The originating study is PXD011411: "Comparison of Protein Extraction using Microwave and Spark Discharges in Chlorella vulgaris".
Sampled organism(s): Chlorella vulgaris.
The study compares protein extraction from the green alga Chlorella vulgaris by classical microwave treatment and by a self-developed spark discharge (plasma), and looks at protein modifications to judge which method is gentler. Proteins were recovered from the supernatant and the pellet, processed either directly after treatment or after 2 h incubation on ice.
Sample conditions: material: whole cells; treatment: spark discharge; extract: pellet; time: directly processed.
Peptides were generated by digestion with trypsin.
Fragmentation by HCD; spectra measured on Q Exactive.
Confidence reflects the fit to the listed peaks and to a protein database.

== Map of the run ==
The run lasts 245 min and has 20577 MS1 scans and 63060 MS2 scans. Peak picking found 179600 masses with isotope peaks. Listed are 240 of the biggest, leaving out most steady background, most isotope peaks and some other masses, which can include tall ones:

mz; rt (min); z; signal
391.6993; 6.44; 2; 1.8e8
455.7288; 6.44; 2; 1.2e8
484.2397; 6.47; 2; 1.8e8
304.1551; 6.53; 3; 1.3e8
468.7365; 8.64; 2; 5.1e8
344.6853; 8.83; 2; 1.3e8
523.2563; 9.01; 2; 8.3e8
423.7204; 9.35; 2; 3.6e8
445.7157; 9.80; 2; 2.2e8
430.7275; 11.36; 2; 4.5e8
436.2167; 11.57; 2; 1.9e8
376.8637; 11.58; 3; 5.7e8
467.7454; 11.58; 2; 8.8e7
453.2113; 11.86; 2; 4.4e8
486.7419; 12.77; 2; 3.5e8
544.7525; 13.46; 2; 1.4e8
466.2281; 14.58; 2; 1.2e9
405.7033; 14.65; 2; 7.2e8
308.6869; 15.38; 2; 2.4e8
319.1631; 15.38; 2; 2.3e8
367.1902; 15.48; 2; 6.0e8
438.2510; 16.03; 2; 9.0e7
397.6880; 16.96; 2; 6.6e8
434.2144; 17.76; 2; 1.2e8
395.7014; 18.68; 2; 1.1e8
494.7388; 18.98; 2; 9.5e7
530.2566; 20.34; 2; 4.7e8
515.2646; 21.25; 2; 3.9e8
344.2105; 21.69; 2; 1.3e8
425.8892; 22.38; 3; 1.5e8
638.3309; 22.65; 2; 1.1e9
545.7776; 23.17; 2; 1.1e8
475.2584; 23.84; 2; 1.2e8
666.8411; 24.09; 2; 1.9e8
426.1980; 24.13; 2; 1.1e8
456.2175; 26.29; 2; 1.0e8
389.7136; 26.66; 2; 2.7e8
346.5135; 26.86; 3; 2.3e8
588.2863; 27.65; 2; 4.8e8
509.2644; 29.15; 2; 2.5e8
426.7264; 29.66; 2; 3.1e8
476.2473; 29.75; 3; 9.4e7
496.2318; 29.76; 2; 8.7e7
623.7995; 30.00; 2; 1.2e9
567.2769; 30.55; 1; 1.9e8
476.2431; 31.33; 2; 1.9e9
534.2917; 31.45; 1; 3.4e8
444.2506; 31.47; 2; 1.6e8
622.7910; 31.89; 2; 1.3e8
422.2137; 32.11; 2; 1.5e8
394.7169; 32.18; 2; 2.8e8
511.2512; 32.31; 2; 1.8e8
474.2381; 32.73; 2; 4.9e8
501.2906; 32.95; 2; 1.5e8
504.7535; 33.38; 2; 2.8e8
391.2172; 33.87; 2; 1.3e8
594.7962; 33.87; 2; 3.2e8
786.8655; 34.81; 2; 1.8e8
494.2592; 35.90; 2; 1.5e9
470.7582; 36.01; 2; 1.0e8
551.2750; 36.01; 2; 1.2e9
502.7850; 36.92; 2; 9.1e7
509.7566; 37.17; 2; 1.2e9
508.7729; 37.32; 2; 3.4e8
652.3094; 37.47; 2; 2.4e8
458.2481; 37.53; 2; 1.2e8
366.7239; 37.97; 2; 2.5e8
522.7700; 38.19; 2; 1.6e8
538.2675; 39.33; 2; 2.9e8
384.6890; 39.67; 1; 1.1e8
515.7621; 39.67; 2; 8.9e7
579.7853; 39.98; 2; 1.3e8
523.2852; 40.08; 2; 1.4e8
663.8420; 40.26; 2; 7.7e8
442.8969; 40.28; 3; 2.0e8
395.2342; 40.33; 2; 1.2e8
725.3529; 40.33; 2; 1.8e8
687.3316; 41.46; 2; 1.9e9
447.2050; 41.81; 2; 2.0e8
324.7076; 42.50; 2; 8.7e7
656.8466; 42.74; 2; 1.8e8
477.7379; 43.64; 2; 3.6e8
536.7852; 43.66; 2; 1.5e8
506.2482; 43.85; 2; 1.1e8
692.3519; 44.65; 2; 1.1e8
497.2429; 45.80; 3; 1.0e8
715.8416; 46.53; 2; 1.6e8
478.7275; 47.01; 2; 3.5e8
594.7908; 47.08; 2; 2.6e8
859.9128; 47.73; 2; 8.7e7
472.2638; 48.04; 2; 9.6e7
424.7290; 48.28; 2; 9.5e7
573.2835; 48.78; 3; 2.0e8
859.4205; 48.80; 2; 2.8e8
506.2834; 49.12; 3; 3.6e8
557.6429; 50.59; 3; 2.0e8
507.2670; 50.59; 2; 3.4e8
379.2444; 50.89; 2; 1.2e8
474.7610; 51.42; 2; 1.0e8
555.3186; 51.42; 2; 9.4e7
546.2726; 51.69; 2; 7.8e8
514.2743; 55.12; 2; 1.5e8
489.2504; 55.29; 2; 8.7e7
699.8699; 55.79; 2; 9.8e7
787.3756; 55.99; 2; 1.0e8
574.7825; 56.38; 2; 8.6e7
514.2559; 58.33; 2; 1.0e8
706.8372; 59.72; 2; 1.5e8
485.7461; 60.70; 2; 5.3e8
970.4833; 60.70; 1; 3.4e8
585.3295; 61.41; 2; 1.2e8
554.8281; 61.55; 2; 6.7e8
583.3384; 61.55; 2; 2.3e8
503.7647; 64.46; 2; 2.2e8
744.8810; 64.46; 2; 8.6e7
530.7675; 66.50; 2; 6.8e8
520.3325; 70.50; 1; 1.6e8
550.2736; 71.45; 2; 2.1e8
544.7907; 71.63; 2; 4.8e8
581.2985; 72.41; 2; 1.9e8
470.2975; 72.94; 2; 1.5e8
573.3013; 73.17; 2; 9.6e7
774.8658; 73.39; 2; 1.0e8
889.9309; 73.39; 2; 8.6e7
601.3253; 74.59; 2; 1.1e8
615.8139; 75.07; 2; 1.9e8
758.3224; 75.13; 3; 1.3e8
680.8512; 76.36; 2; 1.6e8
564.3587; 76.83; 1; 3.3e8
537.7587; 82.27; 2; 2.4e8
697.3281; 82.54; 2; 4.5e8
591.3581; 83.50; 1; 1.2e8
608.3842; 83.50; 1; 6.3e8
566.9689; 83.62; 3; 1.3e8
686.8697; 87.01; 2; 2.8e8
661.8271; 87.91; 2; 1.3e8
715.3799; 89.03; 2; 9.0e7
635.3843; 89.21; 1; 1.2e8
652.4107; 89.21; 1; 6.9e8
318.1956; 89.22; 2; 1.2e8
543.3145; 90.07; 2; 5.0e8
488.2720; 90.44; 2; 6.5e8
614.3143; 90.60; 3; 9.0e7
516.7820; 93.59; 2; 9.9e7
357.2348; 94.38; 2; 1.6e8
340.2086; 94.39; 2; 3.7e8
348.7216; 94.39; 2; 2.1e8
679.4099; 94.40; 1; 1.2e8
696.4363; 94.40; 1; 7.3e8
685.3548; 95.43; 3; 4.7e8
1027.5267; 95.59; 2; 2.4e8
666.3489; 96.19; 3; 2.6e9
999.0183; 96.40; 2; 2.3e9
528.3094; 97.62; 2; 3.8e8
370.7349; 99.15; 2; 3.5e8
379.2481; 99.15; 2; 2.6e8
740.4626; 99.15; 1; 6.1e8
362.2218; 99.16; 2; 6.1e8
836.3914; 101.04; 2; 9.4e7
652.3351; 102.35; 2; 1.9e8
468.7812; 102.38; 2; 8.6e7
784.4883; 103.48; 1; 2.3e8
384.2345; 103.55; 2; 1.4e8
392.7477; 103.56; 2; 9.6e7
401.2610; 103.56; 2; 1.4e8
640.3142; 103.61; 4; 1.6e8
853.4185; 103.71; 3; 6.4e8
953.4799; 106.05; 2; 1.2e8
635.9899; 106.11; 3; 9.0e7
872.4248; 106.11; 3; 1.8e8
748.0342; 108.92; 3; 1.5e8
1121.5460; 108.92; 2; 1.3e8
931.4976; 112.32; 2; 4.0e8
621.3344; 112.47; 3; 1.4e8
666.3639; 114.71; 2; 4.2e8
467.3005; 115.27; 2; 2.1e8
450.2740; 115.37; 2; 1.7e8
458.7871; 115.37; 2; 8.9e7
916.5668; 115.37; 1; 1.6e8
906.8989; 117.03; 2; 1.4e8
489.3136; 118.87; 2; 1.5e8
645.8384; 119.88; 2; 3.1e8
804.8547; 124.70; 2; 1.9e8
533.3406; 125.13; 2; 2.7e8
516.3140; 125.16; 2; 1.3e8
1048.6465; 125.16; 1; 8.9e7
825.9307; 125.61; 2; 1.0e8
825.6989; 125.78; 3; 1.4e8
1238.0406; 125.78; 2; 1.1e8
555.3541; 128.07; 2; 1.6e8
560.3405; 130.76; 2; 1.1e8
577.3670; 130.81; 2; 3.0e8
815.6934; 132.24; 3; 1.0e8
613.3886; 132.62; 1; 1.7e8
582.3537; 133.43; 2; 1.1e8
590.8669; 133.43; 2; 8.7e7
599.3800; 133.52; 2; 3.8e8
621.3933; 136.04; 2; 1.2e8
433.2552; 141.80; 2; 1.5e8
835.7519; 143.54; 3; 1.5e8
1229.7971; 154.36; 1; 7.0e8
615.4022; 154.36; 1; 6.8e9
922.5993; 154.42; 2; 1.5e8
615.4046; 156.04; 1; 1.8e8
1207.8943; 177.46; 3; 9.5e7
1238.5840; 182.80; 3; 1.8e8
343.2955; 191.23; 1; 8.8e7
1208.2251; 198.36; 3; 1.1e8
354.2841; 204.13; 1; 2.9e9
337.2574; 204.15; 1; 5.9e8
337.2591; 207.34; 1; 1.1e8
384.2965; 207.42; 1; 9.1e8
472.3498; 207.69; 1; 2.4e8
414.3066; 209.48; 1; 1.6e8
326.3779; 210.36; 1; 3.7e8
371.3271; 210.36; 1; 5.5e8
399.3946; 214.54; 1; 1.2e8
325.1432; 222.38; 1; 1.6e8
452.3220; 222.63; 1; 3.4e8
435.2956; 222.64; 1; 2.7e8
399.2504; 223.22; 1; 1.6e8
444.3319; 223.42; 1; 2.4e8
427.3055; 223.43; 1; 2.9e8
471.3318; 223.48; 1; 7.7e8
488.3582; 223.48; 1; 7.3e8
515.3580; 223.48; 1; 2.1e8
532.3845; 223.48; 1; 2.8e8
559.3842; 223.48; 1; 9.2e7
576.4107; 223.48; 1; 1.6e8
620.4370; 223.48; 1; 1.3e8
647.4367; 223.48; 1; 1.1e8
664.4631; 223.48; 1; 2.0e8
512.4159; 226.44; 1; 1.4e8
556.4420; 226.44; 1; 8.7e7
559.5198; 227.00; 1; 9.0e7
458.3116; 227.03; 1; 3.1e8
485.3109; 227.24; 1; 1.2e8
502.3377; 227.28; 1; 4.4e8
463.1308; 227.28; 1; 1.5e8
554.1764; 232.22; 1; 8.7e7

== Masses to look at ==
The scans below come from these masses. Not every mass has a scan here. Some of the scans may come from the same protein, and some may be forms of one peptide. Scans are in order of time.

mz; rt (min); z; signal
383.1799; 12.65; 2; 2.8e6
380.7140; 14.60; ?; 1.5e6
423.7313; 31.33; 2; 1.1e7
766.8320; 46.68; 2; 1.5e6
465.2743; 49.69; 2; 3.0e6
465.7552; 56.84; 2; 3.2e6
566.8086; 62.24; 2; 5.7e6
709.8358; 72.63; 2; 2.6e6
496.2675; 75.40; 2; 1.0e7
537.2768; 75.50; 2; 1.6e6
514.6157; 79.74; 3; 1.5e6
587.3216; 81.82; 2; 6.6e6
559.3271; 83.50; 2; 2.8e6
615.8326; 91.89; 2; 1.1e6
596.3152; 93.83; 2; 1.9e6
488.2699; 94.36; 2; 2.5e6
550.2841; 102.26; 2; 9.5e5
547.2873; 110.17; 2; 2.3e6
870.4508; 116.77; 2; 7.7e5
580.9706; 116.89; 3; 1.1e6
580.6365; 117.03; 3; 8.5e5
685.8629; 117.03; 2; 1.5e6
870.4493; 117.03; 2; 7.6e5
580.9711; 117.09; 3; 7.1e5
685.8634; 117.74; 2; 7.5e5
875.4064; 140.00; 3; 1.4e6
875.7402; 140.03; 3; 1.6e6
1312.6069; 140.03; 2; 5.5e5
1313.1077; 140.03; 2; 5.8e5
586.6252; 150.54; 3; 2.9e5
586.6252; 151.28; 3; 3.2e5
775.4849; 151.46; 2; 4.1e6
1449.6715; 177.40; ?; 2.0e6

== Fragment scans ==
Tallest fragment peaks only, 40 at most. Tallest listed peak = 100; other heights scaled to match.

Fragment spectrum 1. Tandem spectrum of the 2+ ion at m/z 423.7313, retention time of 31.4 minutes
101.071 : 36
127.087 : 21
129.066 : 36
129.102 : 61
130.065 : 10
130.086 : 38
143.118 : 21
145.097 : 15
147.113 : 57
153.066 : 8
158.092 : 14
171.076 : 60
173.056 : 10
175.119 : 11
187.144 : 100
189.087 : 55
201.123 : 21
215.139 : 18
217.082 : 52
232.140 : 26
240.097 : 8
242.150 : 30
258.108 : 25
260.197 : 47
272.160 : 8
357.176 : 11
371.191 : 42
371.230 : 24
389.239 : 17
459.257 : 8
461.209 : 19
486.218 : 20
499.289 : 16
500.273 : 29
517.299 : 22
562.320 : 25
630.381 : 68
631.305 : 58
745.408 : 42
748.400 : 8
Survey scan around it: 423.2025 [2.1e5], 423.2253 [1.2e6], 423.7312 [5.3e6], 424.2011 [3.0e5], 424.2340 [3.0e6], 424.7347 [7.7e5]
Interpreted peaks: 175.119: y1 +R, 232.140: y2 +G, 461.209: y5 +GGD, 215.139: b2 +TI, 272.160: b3 +G, 499.289: b6 +LGG, 158.092: y1-NH3, 187.144: a2
Leading candidate: TIGLGGDGR via the M+1 peak [0.90]
From: phosphoglucomutase (alpha-D-glucose-1,6-bisphosphate-dependent) (D9Q98_001983, A0A9D4TVC9)

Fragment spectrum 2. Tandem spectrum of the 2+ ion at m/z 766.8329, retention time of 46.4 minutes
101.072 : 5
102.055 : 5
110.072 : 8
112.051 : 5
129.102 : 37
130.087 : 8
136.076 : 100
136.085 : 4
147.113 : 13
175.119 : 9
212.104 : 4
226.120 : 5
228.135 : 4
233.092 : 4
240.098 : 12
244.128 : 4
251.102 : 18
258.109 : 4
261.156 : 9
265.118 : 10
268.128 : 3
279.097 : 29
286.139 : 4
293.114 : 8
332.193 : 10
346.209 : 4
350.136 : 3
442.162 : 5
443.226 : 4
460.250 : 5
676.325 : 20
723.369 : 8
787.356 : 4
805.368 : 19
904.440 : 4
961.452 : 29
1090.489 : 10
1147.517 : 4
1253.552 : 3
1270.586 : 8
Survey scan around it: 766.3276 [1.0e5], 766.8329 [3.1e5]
Interpreted peaks: 147.113: y1 +K, 261.156: y2 +N, 332.193: y3 +A, 460.250: y4 +Q, 676.325: y6 +SE, 805.368: y7 +E, 904.440: y8 +V, 961.452: y9 +G, 1090.489: y10 +E, 1253.552: y11 +Y, 279.097: b2 +YD, 442.162: b3 +Y, 129.102: y1-H2O, 130.087: y1-NH3, 244.128: y2-NH3, 443.226: y4-NH3, 787.356: y7-H2O, 251.102: a2, 240.098: EQ-H2O internal, 258.109: EQ internal, 265.118: YE-CO internal, 268.128: EGV-H2O internal, 286.139: EGV internal, 293.114: YE internal, 350.136: YEG internal, 101.072: Imm-Q, 102.055: Imm-E, 136.076: Imm-Y
Leading candidate: YDYEGVESEQANK via the M+1 peak [0.99]
From: phosphoglucomutase (alpha-D-glucose-1,6-bisphosphate-dependent) (D9Q98_001983, A0A9D4TVC9)

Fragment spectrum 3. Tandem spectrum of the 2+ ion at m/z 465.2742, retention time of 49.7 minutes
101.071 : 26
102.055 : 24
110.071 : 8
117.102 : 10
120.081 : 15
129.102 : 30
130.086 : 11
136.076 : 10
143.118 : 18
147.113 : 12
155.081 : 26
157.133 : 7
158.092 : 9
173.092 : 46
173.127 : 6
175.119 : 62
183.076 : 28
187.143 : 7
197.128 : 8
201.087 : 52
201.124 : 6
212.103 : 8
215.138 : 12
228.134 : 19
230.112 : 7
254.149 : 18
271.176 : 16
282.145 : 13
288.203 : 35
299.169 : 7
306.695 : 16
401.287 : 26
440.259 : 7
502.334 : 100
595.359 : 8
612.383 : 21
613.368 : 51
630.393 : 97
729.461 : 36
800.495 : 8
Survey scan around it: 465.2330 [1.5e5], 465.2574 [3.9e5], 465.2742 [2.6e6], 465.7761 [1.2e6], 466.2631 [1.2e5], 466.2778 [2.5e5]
Interpreted peaks: 175.119: y1 +R, 288.203: y2 +L, 401.287: y3 +I, 502.334: y4 +T, 630.393: y5 +Q, 729.461: y6 +V, 800.495: y7 +A, 201.087: b2 +EA, 158.092: y1-NH3, 271.176: y2-NH3, 612.383: y5-H2O, 613.368: y5-NH3, 306.695: y5-H2O(2+), 183.076: b2-H2O, 282.145: b3-H2O, 102.055: a1, 173.092: a2, 187.143: TI-CO internal, 197.128: TI-H2O internal, 212.103: QT-H2O internal, 215.138: TI internal, 228.134: VQ internal, 230.112: QT internal, 299.169: AVQ internal, 101.071: Imm-Q
Leading candidate: EAVQTILR [0.99]
From: phosphoglucomutase (alpha-D-glucose-1,6-bisphosphate-dependent) (D9Q98_001983, A0A9D4TVC9)

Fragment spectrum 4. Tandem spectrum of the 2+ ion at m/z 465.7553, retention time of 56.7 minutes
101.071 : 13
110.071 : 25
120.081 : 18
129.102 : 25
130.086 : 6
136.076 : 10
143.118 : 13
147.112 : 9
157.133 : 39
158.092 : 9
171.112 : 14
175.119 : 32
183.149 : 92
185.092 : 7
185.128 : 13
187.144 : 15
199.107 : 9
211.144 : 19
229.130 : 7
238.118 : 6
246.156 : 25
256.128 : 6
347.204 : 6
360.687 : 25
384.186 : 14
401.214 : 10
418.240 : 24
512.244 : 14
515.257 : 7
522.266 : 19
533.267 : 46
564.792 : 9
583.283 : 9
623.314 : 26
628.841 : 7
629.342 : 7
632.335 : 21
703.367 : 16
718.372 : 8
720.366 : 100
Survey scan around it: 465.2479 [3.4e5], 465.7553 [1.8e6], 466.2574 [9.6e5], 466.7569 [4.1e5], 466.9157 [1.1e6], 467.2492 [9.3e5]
Interpreted peaks: 175.119: y1 +R, 246.156: y2 +A, 522.266: y4 +FE, 623.314: y5 +T, 720.366: y6 +P, 360.687: y6(2+), 211.144: b2 +PL, 158.092: y1-NH3, 229.130: y2-NH3, 183.149: a2, 171.112: PT-CO internal, 199.107: PT internal, 120.081: Imm-F
Leading candidate: PLPTFEAR [0.99]
From: Rieske domain-containing protein (D9Q98_004874, A0A9D4TN97)

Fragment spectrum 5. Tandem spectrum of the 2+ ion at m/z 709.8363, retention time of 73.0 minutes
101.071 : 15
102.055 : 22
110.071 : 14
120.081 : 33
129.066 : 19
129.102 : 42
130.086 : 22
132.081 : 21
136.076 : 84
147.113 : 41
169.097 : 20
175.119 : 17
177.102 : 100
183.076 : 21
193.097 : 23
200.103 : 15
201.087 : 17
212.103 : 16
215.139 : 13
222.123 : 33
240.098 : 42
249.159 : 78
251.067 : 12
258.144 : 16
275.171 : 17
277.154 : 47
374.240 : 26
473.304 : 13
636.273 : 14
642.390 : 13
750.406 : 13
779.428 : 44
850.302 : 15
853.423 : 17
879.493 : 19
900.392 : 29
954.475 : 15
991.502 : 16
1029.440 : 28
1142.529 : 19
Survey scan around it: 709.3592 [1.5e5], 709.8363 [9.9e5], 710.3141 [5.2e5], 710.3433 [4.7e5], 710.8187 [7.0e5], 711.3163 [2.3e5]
Interpreted peaks: 147.113: y1 +K, 636.273: y6, 900.392: y8 +TY, 1029.440: y9 +E, 1142.529: y10 +I, 277.154: b2 +LY, 129.102: y1-H2O, 130.086: y1-NH3, 249.159: a2, 102.055: Imm-E, 136.076: Imm-Y
Leading candidate: LYIETYTDDASK [0.85]
From: phosphoglucomutase (alpha-D-glucose-1,6-bisphosphate-dependent) (D9Q98_001983, A0A9D4TVC9)

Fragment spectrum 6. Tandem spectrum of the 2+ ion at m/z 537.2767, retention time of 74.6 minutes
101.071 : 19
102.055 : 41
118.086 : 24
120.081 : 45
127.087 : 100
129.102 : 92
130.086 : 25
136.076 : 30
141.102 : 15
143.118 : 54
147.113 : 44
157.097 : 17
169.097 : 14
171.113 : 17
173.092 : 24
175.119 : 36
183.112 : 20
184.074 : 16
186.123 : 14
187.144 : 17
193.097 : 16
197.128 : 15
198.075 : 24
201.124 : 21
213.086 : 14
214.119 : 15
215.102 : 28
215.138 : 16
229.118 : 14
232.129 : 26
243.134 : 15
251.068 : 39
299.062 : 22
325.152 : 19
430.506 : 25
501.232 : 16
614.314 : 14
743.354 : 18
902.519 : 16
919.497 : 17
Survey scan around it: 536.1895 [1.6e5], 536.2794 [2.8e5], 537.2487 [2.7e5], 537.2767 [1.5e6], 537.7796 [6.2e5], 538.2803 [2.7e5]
Interpreted peaks: 118.086: y1 +V, 232.129: y2 +N, 157.097: b2 +VG, 501.232: b6, 614.314: b7 +I, 743.354: b8 +E, 214.119: y2-H2O, 215.102: y2-NH3, 129.102: a2, 102.055: Imm-E
Leading candidate: VGASGEIEVNV [0.99]
From: Rieske domain-containing protein (D9Q98_004874, A0A9D4TN97)

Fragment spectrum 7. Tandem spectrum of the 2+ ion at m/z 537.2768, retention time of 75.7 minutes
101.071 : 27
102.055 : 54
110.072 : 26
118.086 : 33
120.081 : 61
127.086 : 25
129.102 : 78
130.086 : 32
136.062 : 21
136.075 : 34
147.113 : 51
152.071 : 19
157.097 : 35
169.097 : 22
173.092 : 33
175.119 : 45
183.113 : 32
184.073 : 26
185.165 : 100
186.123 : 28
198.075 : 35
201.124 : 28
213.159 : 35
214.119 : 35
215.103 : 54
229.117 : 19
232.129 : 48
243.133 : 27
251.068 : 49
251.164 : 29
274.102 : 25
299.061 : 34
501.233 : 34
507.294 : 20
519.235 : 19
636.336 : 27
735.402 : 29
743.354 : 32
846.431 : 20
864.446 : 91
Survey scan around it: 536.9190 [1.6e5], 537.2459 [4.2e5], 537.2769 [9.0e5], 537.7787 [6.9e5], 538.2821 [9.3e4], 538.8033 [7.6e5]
Same precursor as scan 6. Shared peaks include that scan's b2, b6, b8, y1 and y2.
Interpreted peaks: 118.086: y1 +V, 232.129: y2 +N, 846.431: y8, 157.097: b2 +VG, 501.233: b6, 743.354: b8 +IE, 214.119: y2-H2O, 215.103: y2-NH3, 129.102: a2, 274.102: SGE internal, 102.055: Imm-E
Leading candidate: VGASGEIEVNV [0.99]
From: Rieske domain-containing protein (D9Q98_004874, A0A9D4TN97)

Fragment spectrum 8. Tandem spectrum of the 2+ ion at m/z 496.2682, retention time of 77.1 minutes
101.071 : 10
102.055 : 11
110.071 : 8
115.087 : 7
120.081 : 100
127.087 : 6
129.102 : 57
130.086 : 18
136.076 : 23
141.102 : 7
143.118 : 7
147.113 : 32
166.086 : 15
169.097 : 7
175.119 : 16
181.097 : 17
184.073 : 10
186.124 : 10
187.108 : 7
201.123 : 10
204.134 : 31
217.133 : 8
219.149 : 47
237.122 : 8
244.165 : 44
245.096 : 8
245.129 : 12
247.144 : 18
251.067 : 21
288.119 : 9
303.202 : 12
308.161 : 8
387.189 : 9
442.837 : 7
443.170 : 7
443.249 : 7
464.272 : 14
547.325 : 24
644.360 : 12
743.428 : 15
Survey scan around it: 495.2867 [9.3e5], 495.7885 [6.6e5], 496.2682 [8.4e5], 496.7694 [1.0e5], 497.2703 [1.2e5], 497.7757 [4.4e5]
Interpreted peaks: 147.113: y1 +K, 204.134: y2 +G, 303.202: y3 +V, 547.325: y5 +PF, 245.096: b2 +M[+15.9949]P, 129.102: y1-H2O, 130.086: y1-NH3, 186.124: y2-H2O, 187.108: y2-NH3, 181.097: b2-CH4SO, 464.272: p-CH4SO(2+), 120.081: Imm-F
Leading candidate: M[+15.9949]PSLPFVGK [0.99]
From: Rieske domain-containing protein (D9Q98_004874, A0A9D4TN97)

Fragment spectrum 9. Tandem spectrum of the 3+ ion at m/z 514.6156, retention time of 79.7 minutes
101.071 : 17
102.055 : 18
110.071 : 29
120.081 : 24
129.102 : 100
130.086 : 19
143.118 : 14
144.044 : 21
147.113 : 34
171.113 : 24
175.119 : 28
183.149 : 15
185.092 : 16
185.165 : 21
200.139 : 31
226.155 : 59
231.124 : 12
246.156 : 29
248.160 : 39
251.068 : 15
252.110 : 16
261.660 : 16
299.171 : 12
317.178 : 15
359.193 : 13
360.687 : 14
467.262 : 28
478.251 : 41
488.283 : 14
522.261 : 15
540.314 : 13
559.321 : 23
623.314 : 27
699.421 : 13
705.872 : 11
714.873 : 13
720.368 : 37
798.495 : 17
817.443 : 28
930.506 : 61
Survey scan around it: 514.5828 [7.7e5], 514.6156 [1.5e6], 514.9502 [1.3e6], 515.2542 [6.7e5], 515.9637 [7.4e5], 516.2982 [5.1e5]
Relative to scan 4, this peptide measures about 611.33 Da heavier. Recurring here: scan 4's y1, y2, y4, y5, y6 and y6(2+).
Interpreted peaks: 175.119: y1 +R, 246.156: y2 +A, 522.261: y4 +FE, 623.314: y5 +T, 720.368: y6 +P, 360.687: y6(2+), 930.506: y8 +PL, 714.873: y13(2+), 171.113: b2 +IG, 705.872: y13-H2O(2+), 143.118: a2, 102.055: Imm-E, 120.081: Imm-F
Leading candidate: IGDTPKPLPTFEAR [0.99]
From: Rieske domain-containing protein (D9Q98_004874, A0A9D4TN97)

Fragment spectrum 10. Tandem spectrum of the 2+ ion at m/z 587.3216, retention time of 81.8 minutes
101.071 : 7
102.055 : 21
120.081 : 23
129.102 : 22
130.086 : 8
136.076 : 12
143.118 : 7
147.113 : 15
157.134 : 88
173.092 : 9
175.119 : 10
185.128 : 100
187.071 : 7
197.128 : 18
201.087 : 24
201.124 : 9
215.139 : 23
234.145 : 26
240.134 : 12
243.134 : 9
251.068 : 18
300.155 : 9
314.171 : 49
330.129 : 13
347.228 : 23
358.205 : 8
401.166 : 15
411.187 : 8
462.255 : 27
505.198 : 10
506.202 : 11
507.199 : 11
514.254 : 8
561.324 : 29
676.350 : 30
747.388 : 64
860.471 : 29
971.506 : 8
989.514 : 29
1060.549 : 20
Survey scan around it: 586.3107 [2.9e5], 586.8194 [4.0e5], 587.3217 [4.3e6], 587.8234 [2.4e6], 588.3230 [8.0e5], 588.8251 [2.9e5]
Interpreted peaks: 147.113: y1 +K, 234.145: y2 +S, 347.228: y3 +L, 462.255: y4 +D, 561.324: y5 +V, 676.350: y6 +D, 747.388: y7 +A, 860.471: y8 +L, 989.514: y9 +E, 1060.549: y10 +A, 185.128: b2 +LA, 314.171: b3 +E, 129.102: y1-H2O, 130.086: y1-NH3, 971.506: y9-H2O, 157.134: a2, 173.092: AE-CO internal, 187.071: AD internal, 201.087: AE internal, 201.124: LS internal, 215.139: EL-CO internal, 243.134: EL internal, 300.155: LAD internal, 330.129: DVD internal, 401.166: ADVD internal, 102.055: Imm-E
Leading candidate: LAELADVDLSK [0.99]
From: phosphoglucomutase (alpha-D-glucose-1,6-bisphosphate-dependent) (D9Q98_001983, A0A9D4TVC9)

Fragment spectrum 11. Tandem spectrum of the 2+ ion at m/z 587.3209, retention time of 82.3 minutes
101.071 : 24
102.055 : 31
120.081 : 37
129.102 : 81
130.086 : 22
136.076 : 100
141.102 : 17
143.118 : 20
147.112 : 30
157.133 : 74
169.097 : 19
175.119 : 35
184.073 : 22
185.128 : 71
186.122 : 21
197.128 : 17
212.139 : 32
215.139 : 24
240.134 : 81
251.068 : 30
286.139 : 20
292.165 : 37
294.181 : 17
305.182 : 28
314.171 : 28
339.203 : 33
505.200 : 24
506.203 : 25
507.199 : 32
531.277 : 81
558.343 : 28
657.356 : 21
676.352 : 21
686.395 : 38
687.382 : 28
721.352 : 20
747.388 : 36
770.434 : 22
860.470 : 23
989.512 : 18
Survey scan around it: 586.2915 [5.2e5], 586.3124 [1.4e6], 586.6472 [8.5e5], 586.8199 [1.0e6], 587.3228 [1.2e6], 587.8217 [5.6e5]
Same precursor as scan 10. Shared peaks include scan 10's b2, b3, y1, y6, y7, y8 and y9.
Interpreted peaks: 147.112: y1 +K, 676.352: y6, 747.388: y7 +A, 860.470: y8 +L, 989.512: y9 +E, 185.128: b2 +LA, 314.171: b3 +E, 129.102: y1-H2O, 130.086: y1-NH3, 157.133: a2, 286.139: ADV internal, 102.055: Imm-E
Leading candidate: LAELADVDLSK [0.99]
From: phosphoglucomutase (alpha-D-glucose-1,6-bisphosphate-dependent) (D9Q98_001983, A0A9D4TVC9)

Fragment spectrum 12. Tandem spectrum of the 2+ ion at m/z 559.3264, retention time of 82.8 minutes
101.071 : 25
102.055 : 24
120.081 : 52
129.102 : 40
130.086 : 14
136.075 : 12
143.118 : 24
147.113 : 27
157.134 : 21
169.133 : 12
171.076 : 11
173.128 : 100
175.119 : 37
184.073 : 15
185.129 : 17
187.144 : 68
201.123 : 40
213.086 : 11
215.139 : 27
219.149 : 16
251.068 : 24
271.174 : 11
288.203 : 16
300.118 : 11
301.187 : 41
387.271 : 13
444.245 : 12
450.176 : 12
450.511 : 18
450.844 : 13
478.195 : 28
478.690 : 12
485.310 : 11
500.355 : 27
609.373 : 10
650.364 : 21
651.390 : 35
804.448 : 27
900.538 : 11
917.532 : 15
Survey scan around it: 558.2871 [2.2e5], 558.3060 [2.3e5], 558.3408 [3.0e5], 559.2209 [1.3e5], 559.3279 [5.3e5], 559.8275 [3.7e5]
Interpreted peaks: 147.113: y1 +K, 804.448: y8, 917.532: y9 +I, 201.123: b2 +SI, 129.102: y1-H2O, 130.086: y1-NH3, 444.245: y4-H2O, 173.128: a2, 102.055: Imm-E
Leading candidate: SIIGTALEVSK [0.90]
From: phosphoglucomutase (alpha-D-glucose-1,6-bisphosphate-dependent) (D9Q98_001983, A0A9D4TVC9)

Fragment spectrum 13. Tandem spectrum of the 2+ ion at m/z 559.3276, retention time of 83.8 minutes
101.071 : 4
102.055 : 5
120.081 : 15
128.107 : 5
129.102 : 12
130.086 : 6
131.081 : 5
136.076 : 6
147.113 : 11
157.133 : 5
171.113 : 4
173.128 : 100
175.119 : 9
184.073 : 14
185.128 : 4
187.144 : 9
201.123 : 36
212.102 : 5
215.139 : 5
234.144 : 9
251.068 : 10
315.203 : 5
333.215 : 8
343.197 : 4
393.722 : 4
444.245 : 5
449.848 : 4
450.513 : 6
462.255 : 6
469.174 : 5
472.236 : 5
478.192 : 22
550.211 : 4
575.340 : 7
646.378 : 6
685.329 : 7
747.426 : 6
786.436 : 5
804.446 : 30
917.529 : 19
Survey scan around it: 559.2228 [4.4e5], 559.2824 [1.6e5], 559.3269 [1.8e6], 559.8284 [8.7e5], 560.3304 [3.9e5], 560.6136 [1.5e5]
Same precursor as scan 12. The peaks in common include that scan's b2, y1, y8 and y9.
Interpreted peaks: 147.113: y1 +K, 234.144: y2 +S, 333.215: y3 +V, 462.255: y4 +E, 575.340: y5 +L, 646.378: y6 +A, 747.426: y7 +T, 804.446: y8 +G, 917.529: y9 +I, 201.123: b2 +SI, 129.102: y1-H2O, 130.086: y1-NH3, 315.203: y3-H2O, 444.245: y4-H2O, 786.436: y8-H2O, 393.722: y8-H2O(2+), 173.128: a2, 157.133: AL-CO internal, 171.113: IG internal, 185.128: AL internal, 343.197: IGTA internal, 102.055: Imm-E
Leading candidate: SIIGTALEVSK [0.99]
From: phosphoglucomutase (alpha-D-glucose-1,6-bisphosphate-dependent) (D9Q98_001983, A0A9D4TVC9)

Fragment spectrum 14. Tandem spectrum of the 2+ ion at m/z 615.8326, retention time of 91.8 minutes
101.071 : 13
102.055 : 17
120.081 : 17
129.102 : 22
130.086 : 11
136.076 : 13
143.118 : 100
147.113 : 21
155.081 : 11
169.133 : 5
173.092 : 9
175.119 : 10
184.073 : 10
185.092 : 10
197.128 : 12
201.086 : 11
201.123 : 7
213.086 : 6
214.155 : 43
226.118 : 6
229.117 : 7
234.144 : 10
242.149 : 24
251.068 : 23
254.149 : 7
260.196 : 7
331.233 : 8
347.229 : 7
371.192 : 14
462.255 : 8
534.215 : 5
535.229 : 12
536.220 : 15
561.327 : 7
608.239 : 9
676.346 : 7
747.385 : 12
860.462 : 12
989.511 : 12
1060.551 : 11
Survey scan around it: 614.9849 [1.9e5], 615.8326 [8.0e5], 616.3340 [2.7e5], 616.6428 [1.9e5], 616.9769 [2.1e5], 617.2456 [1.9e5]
Against scan 10, this peptide measures about 57.02 Da heavier. Recurring here: that scan's y3, y4, y5, y6, y7, y8, y9 and y10. Moved by the same mass: that scan's b2 to 242.149, b3 to 371.192.
Interpreted peaks: 147.113: y1 +K, 234.144: y2 +S, 347.229: y3 +L, 462.255: y4 +D, 561.327: y5 +V, 676.346: y6 +D, 747.385: y7 +A, 860.462: y8 +L, 989.511: y9 +E, 1060.551: y10 +A, 242.149: b2 +[+57.0215]-LA, 371.192: b3 +E, 129.102: y1-H2O, 130.086: y1-NH3, 143.118: a1, 214.155: a2, 173.092: AE-CO internal, 201.086: AE internal, 201.123: LS internal, 229.117: DL internal, 102.055: Imm-E
Leading candidate: [+57.0215]-LAELADVDLSK [0.85]
From: phosphoglucomutase (alpha-D-glucose-1,6-bisphosphate-dependent) (D9Q98_001983, A0A9D4TVC9)

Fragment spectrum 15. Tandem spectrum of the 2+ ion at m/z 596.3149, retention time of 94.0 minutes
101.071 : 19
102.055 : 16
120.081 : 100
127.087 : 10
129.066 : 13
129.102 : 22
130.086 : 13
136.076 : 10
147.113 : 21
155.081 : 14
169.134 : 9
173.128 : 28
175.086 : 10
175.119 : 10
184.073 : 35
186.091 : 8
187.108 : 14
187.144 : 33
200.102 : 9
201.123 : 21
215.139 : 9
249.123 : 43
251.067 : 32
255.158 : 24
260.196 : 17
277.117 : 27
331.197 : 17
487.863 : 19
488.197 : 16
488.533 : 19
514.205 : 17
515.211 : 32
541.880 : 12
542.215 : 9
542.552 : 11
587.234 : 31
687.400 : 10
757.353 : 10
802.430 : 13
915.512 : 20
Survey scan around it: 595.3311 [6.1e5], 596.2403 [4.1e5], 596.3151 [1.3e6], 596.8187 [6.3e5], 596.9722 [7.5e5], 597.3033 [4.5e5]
Interpreted peaks: 147.113: y1 +K, 260.196: y2 +L, 687.400: y6, 802.430: y7 +D, 915.512: y8 +L, 277.117: b2 +FE, 129.102: y1-H2O, 130.086: y1-NH3, 249.123: a2, 101.071: Imm-Q, 102.055: Imm-E, 120.081: Imm-F
Leading candidate: FELDAQEVLK [0.99]
From: phosphoglucomutase (alpha-D-glucose-1,6-bisphosphate-dependent) (D9Q98_001983, A0A9D4TVC9)

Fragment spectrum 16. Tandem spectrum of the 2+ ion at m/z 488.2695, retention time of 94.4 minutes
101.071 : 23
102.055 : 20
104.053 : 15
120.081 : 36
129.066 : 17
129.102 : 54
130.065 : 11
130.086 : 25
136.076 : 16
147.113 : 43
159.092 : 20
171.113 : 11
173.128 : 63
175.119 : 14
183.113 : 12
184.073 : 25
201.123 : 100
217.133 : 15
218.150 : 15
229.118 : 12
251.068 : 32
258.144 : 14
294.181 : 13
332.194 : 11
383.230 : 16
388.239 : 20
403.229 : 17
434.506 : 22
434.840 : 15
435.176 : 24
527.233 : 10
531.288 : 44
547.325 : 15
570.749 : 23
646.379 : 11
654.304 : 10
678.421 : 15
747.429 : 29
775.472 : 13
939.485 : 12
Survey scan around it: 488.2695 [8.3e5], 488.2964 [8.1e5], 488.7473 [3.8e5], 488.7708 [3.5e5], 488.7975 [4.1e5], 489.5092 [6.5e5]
Interpreted peaks: 147.113: y1 +K, 547.325: y5, 747.429: y7 +SL, 129.102: y1-H2O, 130.086: y1-NH3, 104.053: Imm-M, 120.081: Imm-F
Leading candidate: MPSLPFVGK [0.90]
From: Rieske domain-containing protein (D9Q98_004874, A0A9D4TN97)

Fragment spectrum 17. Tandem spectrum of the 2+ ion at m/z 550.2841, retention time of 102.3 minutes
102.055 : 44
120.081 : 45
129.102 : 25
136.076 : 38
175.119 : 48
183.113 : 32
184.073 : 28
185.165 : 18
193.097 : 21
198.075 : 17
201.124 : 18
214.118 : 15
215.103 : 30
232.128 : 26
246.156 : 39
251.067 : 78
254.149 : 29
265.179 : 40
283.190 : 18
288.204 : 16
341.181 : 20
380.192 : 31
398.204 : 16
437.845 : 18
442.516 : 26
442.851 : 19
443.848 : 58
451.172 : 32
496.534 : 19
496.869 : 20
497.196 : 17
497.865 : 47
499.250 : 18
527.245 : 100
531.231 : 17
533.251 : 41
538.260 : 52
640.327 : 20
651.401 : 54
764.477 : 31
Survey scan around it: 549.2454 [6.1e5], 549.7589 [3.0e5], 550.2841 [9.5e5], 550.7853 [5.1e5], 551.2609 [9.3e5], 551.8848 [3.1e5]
Against scan 7, this peptide measures about 26.01 Da heavier. Shared peaks include scan 7's y2. Moved by the same mass: scan 7's b2 to 183.113, b6 to 527.245.
Interpreted peaks: 232.128: y2 +NV, 183.113: b2 +[+26.0157]-VG, 254.149: b3 +A, 341.181: b4 +S, 398.204: b5 +G, 527.245: b6 +E, 640.327: b7 +I, 214.118: y2-H2O, 215.103: y2-NH3, 380.192: b5-H2O, 499.250: a6, 102.055: Imm-E
Leading candidate: [+26.0157]-VGASGEIEVNV [0.90]
From: Rieske domain-containing protein (D9Q98_004874, A0A9D4TN97)

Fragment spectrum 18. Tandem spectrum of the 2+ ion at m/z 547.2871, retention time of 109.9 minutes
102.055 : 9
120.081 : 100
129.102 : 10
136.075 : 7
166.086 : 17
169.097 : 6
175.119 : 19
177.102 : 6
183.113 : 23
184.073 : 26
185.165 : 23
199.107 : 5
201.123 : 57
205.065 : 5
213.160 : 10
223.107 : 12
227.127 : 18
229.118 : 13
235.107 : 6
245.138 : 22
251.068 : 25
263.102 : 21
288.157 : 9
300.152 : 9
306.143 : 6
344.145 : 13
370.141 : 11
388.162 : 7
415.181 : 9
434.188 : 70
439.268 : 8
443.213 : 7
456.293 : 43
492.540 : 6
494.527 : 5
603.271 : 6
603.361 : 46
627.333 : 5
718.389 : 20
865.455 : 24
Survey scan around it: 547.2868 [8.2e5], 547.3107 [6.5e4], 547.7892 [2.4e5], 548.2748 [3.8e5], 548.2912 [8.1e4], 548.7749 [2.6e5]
Interpreted peaks: 175.119: y1 +R, 456.293: y4 +PAL, 603.361: y5 +F, 718.389: y6 +D, 865.455: y7 +F, 229.118: b2 +EV, 439.268: y4-NH3, 102.055: a1, 201.123: a2, 169.097: PA internal, 235.107: FD-CO internal, 263.102: FD internal, 120.081: Imm-F
Leading candidate: EVFDFPALR [0.99]
From: phosphoglucomutase (alpha-D-glucose-1,6-bisphosphate-dependent) (D9Q98_001983, A0A9D4TVC9)

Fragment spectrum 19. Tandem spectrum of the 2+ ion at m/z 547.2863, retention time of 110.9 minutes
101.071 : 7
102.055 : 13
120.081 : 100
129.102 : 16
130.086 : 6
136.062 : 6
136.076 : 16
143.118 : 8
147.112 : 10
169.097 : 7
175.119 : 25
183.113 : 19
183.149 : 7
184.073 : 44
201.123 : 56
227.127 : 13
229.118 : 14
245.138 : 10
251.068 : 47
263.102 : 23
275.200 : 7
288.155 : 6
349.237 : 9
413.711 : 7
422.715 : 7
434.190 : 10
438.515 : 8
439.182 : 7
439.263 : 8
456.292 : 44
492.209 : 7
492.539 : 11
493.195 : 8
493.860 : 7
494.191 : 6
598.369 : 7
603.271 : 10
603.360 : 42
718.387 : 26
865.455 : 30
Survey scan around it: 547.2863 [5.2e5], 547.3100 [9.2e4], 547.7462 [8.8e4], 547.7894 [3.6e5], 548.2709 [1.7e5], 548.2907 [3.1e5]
The same precursor as scan 18. The peaks in common include scan 18's b2, y1, y4, y5, y6 and y7.
Interpreted peaks: 175.119: y1 +R, 456.292: y4 +PAL, 603.360: y5 +F, 718.387: y6 +D, 865.455: y7 +F, 229.118: b2 +EV, 439.263: y4-NH3, 102.055: a1, 201.123: a2, 169.097: PA internal, 263.102: FD internal, 120.081: Imm-F
Leading candidate: EVFDFPALR [0.99]
From: phosphoglucomutase (alpha-D-glucose-1,6-bisphosphate-dependent) (D9Q98_001983, A0A9D4TVC9)

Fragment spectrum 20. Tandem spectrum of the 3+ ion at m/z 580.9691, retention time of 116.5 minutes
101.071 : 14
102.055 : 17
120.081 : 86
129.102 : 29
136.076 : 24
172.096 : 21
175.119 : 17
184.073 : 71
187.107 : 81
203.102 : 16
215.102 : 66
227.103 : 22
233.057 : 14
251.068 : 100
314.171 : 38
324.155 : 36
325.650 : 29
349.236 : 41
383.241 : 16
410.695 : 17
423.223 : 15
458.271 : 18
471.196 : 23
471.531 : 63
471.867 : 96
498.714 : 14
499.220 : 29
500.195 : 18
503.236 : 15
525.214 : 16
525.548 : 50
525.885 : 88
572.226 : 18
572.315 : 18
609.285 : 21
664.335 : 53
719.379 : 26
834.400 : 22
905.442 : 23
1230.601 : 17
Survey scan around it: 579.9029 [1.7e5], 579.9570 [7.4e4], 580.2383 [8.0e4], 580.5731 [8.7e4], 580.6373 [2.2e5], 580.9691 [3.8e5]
Interpreted peaks: 203.102: y2 +PS, 458.271: y4 +VR, 572.315: y5 +N, 719.379: y6 +F, 905.442: y8 +AD, 1230.601: y11 +PEV, 664.335: y12(2+) +P, 215.102: b2 +DV, 314.171: b3 +V, 187.107: a2, 324.155: PPE internal, 423.223: VPPE internal, 609.285: PPEVAD internal, 102.055: Imm-E, 120.081: Imm-F
Leading candidate: DVVVPPEVADFNVRPS via the M+1 peak [0.99]
From: NADH dehydrogenase [ubiquinone] 1 beta subcomplex subunit 8, mitochondrial (D9Q98_000097, A0A9D4TXI5)

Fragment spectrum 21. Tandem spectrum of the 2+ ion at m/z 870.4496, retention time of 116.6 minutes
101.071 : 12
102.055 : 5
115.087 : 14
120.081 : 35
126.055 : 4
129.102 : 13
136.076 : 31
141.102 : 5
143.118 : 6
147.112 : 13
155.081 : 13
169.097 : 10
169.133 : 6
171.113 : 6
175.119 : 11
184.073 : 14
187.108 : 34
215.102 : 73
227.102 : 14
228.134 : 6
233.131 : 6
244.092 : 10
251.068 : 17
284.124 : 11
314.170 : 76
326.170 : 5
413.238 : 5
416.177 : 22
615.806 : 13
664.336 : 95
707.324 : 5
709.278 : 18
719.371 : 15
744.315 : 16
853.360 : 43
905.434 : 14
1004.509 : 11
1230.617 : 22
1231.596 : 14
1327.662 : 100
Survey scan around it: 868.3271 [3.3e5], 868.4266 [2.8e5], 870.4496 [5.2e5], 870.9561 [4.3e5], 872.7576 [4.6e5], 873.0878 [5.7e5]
Interpreted peaks: 719.371: y6, 905.434: y8 +AD, 1004.509: y9 +V, 1230.617: y11 +PE, 615.806: y11(2+), 1327.662: y12 +P, 664.336: y12(2+), 215.102: b2 +DV, 314.170: b3 +V, 413.238: b4 +V, 187.108: a2, 143.118: VA-CO internal, 171.113: VA internal, 227.102: PE internal, 326.170: PEV internal, 102.055: Imm-E, 120.081: Imm-F
Leading candidate: DVVVPPEVADFNVRPS [0.90]
From: NADH dehydrogenase [ubiquinone] 1 beta subcomplex subunit 8, mitochondrial (D9Q98_000097, A0A9D4TXI5)

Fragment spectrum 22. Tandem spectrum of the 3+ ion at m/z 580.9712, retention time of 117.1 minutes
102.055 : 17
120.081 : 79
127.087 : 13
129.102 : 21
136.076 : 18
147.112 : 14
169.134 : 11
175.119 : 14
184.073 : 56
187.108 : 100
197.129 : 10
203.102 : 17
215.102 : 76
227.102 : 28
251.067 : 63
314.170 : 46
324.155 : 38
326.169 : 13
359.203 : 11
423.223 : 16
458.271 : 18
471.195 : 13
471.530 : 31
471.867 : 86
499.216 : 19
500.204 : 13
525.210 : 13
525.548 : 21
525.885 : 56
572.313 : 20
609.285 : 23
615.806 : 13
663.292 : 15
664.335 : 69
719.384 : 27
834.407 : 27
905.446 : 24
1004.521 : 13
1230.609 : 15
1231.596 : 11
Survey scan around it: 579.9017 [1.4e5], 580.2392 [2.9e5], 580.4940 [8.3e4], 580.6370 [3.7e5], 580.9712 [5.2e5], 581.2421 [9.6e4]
Interpreted peaks: 203.102: y2 +PS, 359.203: y3 +R, 458.271: y4 +V, 572.313: y5 +N, 719.384: y6 +F, 834.407: y7 +D, 905.446: y8 +A, 1004.521: y9 +V, 1230.609: y11 +PE, 615.806: y11(2+), 664.335: y12(2+) +P, 215.102: b2 +DV, 314.170: b3 +V, 187.108: a2, 169.134: VP-CO internal, 197.129: VP internal, 227.102: PE internal, 324.155: PPE internal, 326.169: PEV internal, 423.223: VPPE internal, 609.285: PPEVAD internal, 102.055: Imm-E, 120.081: Imm-F
Leading candidate: DVVVPPEVADFNVRPS via the M+1 peak [0.99]
From: NADH dehydrogenase [ubiquinone] 1 beta subcomplex subunit 8, mitochondrial (D9Q98_000097, A0A9D4TXI5)

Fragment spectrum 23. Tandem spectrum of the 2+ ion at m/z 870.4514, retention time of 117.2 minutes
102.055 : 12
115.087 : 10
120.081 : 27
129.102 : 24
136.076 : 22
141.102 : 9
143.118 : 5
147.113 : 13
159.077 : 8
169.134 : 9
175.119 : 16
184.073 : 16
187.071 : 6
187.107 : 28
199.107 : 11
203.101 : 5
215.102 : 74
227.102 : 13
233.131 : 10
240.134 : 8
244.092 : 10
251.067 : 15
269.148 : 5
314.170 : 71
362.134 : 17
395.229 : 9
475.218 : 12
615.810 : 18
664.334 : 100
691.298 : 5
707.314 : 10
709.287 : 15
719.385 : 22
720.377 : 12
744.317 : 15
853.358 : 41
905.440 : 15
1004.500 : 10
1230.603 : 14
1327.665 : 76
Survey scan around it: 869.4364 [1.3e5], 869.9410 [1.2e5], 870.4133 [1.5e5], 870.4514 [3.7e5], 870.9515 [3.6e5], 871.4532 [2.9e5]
The same precursor as scan 21. The peaks in common include scan 21's b3, y6, y8, y9, y11, y11(2+), y12 and y12(2+).
Interpreted peaks: 203.101: y2 +PS, 719.385: y6, 905.440: y8 +AD, 1004.500: y9 +V, 1230.603: y11 +PE, 615.810: y11(2+), 1327.665: y12 +P, 664.334: y12(2+), 215.102: b2 +DV, 314.170: b3 +V, 395.229: b4-H2O, 187.107: a2, 159.077: AD-CO internal, 187.071: AD internal, 199.107: PE-CO internal, 227.102: PE internal, 102.055: Imm-E, 120.081: Imm-F
Leading candidate: DVVVPPEVADFNVRPS [0.99]
From: NADH dehydrogenase [ubiquinone] 1 beta subcomplex subunit 8, mitochondrial (D9Q98_000097, A0A9D4TXI5)

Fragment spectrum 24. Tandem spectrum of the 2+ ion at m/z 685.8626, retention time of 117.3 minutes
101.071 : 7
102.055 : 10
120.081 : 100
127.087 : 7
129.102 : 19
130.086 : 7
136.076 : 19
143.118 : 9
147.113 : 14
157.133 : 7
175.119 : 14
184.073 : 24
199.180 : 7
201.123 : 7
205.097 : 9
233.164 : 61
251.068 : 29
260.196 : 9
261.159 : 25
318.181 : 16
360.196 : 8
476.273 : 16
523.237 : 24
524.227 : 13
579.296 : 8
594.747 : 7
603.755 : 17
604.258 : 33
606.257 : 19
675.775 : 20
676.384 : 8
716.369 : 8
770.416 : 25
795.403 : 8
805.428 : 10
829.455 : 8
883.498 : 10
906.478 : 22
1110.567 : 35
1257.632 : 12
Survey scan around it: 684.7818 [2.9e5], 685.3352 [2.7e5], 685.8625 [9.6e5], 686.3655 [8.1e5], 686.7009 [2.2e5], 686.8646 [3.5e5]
Interpreted peaks: 147.113: y1 +K, 260.196: y2 +L, 476.273: y4 +SE, 676.384: y6 +SI, 805.428: y7 +E, 906.478: y8 +T, 1110.567: y10 +GF, 1257.632: y11 +F, 261.159: b2 +IF, 318.181: b3 +G, 129.102: y1-H2O, 130.086: y1-NH3, 233.164: a2, 201.123: SI internal, 205.097: FG internal, 102.055: Imm-E, 120.081: Imm-F
Leading candidate: IFGFTESISELK [0.99]
From: phosphoglucomutase (alpha-D-glucose-1,6-bisphosphate-dependent) (D9Q98_001983, A0A9D4TVC9)

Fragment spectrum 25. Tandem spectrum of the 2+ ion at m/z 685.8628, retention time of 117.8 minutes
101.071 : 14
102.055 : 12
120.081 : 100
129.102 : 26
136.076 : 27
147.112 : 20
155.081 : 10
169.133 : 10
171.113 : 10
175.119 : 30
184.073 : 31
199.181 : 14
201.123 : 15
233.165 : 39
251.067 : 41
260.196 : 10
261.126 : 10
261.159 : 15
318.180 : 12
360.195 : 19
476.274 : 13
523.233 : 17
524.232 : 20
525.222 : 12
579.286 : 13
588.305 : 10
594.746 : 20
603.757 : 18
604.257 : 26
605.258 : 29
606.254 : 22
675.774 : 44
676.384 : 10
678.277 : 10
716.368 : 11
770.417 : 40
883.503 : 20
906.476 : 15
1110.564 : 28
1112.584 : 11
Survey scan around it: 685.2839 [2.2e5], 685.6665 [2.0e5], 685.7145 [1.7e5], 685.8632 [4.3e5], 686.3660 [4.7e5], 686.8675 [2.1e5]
The same precursor as scan 24. Recurring here: scan 24's b2, b3, y1, y2, y4, y6, y8 and y10.
Interpreted peaks: 147.112: y1 +K, 260.196: y2 +L, 476.274: y4 +SE, 676.384: y6 +SI, 906.476: y8 +TE, 1110.564: y10 +GF, 261.159: b2 +IF, 318.180: b3 +G, 129.102: y1-H2O, 233.165: a2, 102.055: Imm-E, 120.081: Imm-F
Leading candidate: IFGFTESISELK [0.99]
From: phosphoglucomutase (alpha-D-glucose-1,6-bisphosphate-dependent) (D9Q98_001983, A0A9D4TVC9)

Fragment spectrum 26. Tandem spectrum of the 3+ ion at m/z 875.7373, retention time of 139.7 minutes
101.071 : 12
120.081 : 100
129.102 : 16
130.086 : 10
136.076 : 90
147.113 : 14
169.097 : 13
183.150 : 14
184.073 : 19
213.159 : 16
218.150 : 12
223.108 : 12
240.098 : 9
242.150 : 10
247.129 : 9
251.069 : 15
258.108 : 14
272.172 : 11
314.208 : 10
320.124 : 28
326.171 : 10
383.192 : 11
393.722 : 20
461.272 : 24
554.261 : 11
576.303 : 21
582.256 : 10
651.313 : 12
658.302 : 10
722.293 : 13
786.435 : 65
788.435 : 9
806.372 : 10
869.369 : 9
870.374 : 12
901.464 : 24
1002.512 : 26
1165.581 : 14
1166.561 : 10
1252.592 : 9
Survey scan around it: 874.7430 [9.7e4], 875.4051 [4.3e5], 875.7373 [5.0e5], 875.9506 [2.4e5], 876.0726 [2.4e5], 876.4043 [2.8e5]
Interpreted peaks: 147.113: y1 +K, 218.150: y2 +A, 461.272: y5 +GSV, 576.303: y6 +D, 786.435: y8 +PI, 393.722: y8(2+), 901.464: y9 +D, 1002.512: y10 +T, 1165.581: y11 +Y, 320.124: b3 +FGD, 582.256: b5 +YV, 129.102: y1-H2O, 130.086: y1-NH3, 806.372: b7-H2O, 554.261: a5, 213.159: VL internal, 326.171: DPI internal, 383.192: PIDG internal, 120.081: Imm-F, 136.076: Imm-Y
Leading candidate: FGDYVLETADNFSYTDPIDGSVAK via the M+1 peak [0.70]; else FGDYVLETADN[+0.9840]FSYTDPIDGSVAK [0.20]
The 1 Da shift has two readings: isotope or deamidation.
From: phosphoglucomutase (alpha-D-glucose-1,6-bisphosphate-dependent) (D9Q98_001983, A0A9D4TVC9)

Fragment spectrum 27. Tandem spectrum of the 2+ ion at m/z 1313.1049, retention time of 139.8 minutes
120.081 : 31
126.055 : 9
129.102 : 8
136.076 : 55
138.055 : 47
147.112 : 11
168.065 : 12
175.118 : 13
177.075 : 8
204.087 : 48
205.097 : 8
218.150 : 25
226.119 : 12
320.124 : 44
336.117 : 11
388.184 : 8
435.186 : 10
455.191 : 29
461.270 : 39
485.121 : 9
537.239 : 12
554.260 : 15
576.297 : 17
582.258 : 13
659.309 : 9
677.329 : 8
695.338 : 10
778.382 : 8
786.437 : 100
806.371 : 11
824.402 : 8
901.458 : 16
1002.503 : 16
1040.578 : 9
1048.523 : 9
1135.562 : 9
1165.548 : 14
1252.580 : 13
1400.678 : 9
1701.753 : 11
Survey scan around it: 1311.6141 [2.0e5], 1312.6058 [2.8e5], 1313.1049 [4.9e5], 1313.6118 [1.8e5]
Interpreted peaks: 147.112: y1 +K, 218.150: y2 +A, 461.270: y5 +GSV, 576.297: y6 +D, 786.437: y8 +PI, 901.458: y9 +D, 1002.503: y10 +T, 205.097: b2 +FG, 320.124: b3 +D, 582.258: b5 +YV, 695.338: b6 +L, 129.102: y1-H2O, 677.329: b6-H2O, 806.371: b7-H2O, 554.260: a5, 336.117: GDY internal, 435.186: GDYV internal, 120.081: Imm-F, 136.076: Imm-Y
Leading candidate: FGDYVLETADNFSYTDPIDGSVAK via the M+1 peak [0.85]
From: phosphoglucomutase (alpha-D-glucose-1,6-bisphosphate-dependent) (D9Q98_001983, A0A9D4TVC9)

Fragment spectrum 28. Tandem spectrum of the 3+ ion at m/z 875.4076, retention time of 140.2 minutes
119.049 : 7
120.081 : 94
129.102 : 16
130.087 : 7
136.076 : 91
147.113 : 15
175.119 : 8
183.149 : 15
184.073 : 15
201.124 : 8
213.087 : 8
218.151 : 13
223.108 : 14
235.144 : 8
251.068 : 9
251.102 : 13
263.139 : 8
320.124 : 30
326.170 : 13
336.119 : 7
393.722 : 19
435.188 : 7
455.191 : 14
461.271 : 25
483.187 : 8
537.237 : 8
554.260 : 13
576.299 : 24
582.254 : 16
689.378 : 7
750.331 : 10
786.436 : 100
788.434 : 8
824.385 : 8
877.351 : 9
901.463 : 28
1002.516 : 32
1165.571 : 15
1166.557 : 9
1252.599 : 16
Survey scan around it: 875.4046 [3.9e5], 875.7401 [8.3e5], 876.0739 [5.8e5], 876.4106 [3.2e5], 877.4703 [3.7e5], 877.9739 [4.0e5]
Interpreted peaks: 147.113: y1 +K, 218.151: y2 +A, 461.271: y5 +GSV, 576.299: y6 +D, 689.378: y7 +I, 786.436: y8 +P, 393.722: y8(2+), 901.463: y9 +D, 1002.516: y10 +T, 1165.571: y11 +Y, 1252.599: y12 +S, 320.124: b3 +FGD, 483.187: b4 +Y, 582.254: b5 +V, 824.385: b7 +LE, 129.102: y1-H2O, 130.087: y1-NH3, 201.124: y2-NH3, 455.191: a4, 554.260: a5, 213.087: DP internal, 223.108: SY-CO internal, 235.144: YV-CO internal, 251.102: SY internal, 263.139: YV internal, 326.170: DPI internal, 336.119: GDY internal, 435.188: GDYV internal, 120.081: Imm-F, 136.076: Imm-Y
Leading candidate: FGDYVLETADNFSYTDPIDGSVAK [0.99]
From: phosphoglucomutase (alpha-D-glucose-1,6-bisphosphate-dependent) (D9Q98_001983, A0A9D4TVC9)

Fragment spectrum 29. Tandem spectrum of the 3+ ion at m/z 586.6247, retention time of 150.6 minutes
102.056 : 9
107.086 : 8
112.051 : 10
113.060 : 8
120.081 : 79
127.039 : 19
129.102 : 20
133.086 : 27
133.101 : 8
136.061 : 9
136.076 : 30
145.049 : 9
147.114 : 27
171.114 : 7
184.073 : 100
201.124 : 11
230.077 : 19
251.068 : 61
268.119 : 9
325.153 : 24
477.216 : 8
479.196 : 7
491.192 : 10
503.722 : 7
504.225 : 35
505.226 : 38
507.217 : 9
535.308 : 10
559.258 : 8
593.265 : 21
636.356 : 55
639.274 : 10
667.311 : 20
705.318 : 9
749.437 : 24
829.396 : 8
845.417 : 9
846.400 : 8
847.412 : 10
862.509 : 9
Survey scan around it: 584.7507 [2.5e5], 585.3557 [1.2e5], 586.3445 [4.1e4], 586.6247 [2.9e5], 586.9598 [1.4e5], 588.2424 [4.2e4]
Interpreted peaks: 147.114: y1 +K, 535.308: y5, 636.356: y6 +T, 749.437: y7 +L, 862.509: y8 +L, 230.077: b2 +ND, 491.192: b4 +NF, 129.102: y1-H2O, 102.056: Imm-E, 120.081: Imm-F
Leading candidate: NDNFFEELLTSTTVK [0.99]
From: Acetyl-coenzyme A carboxylase carboxyl transferase subunit beta, chloroplastic (accD, P56293)

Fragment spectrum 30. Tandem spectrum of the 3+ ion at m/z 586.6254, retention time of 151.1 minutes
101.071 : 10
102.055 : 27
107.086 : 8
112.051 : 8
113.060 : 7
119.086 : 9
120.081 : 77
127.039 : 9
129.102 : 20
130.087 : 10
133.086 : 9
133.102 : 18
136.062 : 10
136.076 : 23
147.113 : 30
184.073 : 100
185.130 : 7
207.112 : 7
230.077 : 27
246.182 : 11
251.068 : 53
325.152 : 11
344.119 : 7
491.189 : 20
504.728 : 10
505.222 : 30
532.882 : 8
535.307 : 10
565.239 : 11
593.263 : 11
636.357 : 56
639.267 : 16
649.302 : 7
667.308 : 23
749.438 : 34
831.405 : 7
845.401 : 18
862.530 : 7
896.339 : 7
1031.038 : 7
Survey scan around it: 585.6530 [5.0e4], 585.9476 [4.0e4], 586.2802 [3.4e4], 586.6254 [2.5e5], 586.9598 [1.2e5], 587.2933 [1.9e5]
Same precursor as scan 29. Shared peaks include scan 29's b2, b4, y1, y5, y6 and y7.
Interpreted peaks: 147.113: y1 +K, 246.182: y2 +V, 535.307: y5 +STT, 636.357: y6 +T, 749.438: y7 +L, 862.530: y8 +L, 230.077: b2 +ND, 344.119: b3 +N, 491.189: b4 +F, 896.339: b7 +FEE, 129.102: y1-H2O, 130.087: y1-NH3, 102.055: Imm-E, 120.081: Imm-F
Leading candidate: NDNFFEELLTSTTVK [0.99]
From: Acetyl-coenzyme A carboxylase carboxyl transferase subunit beta, chloroplastic (accD, P56293)

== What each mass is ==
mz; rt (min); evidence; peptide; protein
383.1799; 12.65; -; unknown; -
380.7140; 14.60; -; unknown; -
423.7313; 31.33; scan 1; TIGLGGDGR via the M+1 peak; phosphoglucomutase (alpha-D-glucose-1,6-bisphosphate-dependent) (A0A9D4TVC9)
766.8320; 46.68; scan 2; YDYEGVESEQANK via the M+1 peak; phosphoglucomutase (alpha-D-glucose-1,6-bisphosphate-dependent) (A0A9D4TVC9)
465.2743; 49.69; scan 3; EAVQTILR; phosphoglucomutase (alpha-D-glucose-1,6-bisphosphate-dependent) (A0A9D4TVC9)
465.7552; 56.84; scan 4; PLPTFEAR; Rieske domain-containing protein (A0A9D4TN97)
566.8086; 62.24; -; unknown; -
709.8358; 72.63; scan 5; LYIETYTDDASK; phosphoglucomutase (alpha-D-glucose-1,6-bisphosphate-dependent) (A0A9D4TVC9)
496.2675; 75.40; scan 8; M[+15.9949]PSLPFVGK; Rieske domain-containing protein (A0A9D4TN97)
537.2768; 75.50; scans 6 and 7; VGASGEIEVNV; Rieske domain-containing protein (A0A9D4TN97)
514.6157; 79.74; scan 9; IGDTPKPLPTFEAR; Rieske domain-containing protein (A0A9D4TN97)
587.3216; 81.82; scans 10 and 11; LAELADVDLSK; phosphoglucomutase (alpha-D-glucose-1,6-bisphosphate-dependent) (A0A9D4TVC9)
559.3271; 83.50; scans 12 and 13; SIIGTALEVSK; phosphoglucomutase (alpha-D-glucose-1,6-bisphosphate-dependent) (A0A9D4TVC9)
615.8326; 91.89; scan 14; [+57.0215]-LAELADVDLSK; phosphoglucomutase (alpha-D-glucose-1,6-bisphosphate-dependent) (A0A9D4TVC9)
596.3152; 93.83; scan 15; FELDAQEVLK; phosphoglucomutase (alpha-D-glucose-1,6-bisphosphate-dependent) (A0A9D4TVC9)
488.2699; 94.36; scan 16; MPSLPFVGK; Rieske domain-containing protein (A0A9D4TN97)
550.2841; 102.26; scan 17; [+26.0157]-VGASGEIEVNV; Rieske domain-containing protein (A0A9D4TN97)
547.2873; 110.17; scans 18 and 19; EVFDFPALR; phosphoglucomutase (alpha-D-glucose-1,6-bisphosphate-dependent) (A0A9D4TVC9)
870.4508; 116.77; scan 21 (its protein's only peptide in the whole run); DVVVPPEVADFNVRPS; NADH dehydrogenase [ubiquinone] 1 beta subcomplex subunit 8, mitochondrial (A0A9D4TXI5) (rests on one peptide)
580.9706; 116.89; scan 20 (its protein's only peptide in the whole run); DVVVPPEVADFNVRPS via the M+1 peak; NADH dehydrogenase [ubiquinone] 1 beta subcomplex subunit 8, mitochondrial (A0A9D4TXI5) (rests on one peptide)
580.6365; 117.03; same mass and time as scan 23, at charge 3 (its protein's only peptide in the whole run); DVVVPPEVADFNVRPS; NADH dehydrogenase [ubiquinone] 1 beta subcomplex subunit 8, mitochondrial (A0A9D4TXI5) (rests on one peptide)
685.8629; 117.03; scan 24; IFGFTESISELK; phosphoglucomutase (alpha-D-glucose-1,6-bisphosphate-dependent) (A0A9D4TVC9)
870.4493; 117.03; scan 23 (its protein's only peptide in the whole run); DVVVPPEVADFNVRPS; NADH dehydrogenase [ubiquinone] 1 beta subcomplex subunit 8, mitochondrial (A0A9D4TXI5) (rests on one peptide)
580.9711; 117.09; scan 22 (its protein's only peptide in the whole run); DVVVPPEVADFNVRPS via the M+1 peak; NADH dehydrogenase [ubiquinone] 1 beta subcomplex subunit 8, mitochondrial (A0A9D4TXI5) (rests on one peptide)
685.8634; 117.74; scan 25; IFGFTESISELK; phosphoglucomutase (alpha-D-glucose-1,6-bisphosphate-dependent) (A0A9D4TVC9)
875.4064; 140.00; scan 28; FGDYVLETADNFSYTDPIDGSVAK; phosphoglucomutase (alpha-D-glucose-1,6-bisphosphate-dependent) (A0A9D4TVC9)
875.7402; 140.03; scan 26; FGDYVLETADNFSYTDPIDGSVAK via the M+1 peak (uncertain); phosphoglucomutase (alpha-D-glucose-1,6-bisphosphate-dependent) (A0A9D4TVC9)
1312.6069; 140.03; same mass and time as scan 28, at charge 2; FGDYVLETADNFSYTDPIDGSVAK; phosphoglucomutase (alpha-D-glucose-1,6-bisphosphate-dependent) (A0A9D4TVC9)
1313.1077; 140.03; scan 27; FGDYVLETADNFSYTDPIDGSVAK via the M+1 peak; phosphoglucomutase (alpha-D-glucose-1,6-bisphosphate-dependent) (A0A9D4TVC9)
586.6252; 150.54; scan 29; NDNFFEELLTSTTVK; accD
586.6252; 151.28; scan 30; NDNFFEELLTSTTVK; accD
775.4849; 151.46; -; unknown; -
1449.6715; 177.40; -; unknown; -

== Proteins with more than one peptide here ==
- Scans 1, 2, 3, 5, 10, 11, 12, 13, 14, 15, 18, 19, 24, 25, 26, 27 and 28: 10 peptides of phosphoglucomutase (alpha-D-glucose-1,6-bisphosphate-dependent) (D9Q98_001983, A0A9D4TVC9). These scans cover residues 116-124, 129-136, 207-229, 255-263, 490-502, 520-543 and 573-605 of its 619 residues.
- Scans 4, 6, 7, 8, 9, 16 and 17: 4 peptides of Rieske domain-containing protein (D9Q98_004874, A0A9D4TN97). These scans cover residues 118-151 of its 151 residues.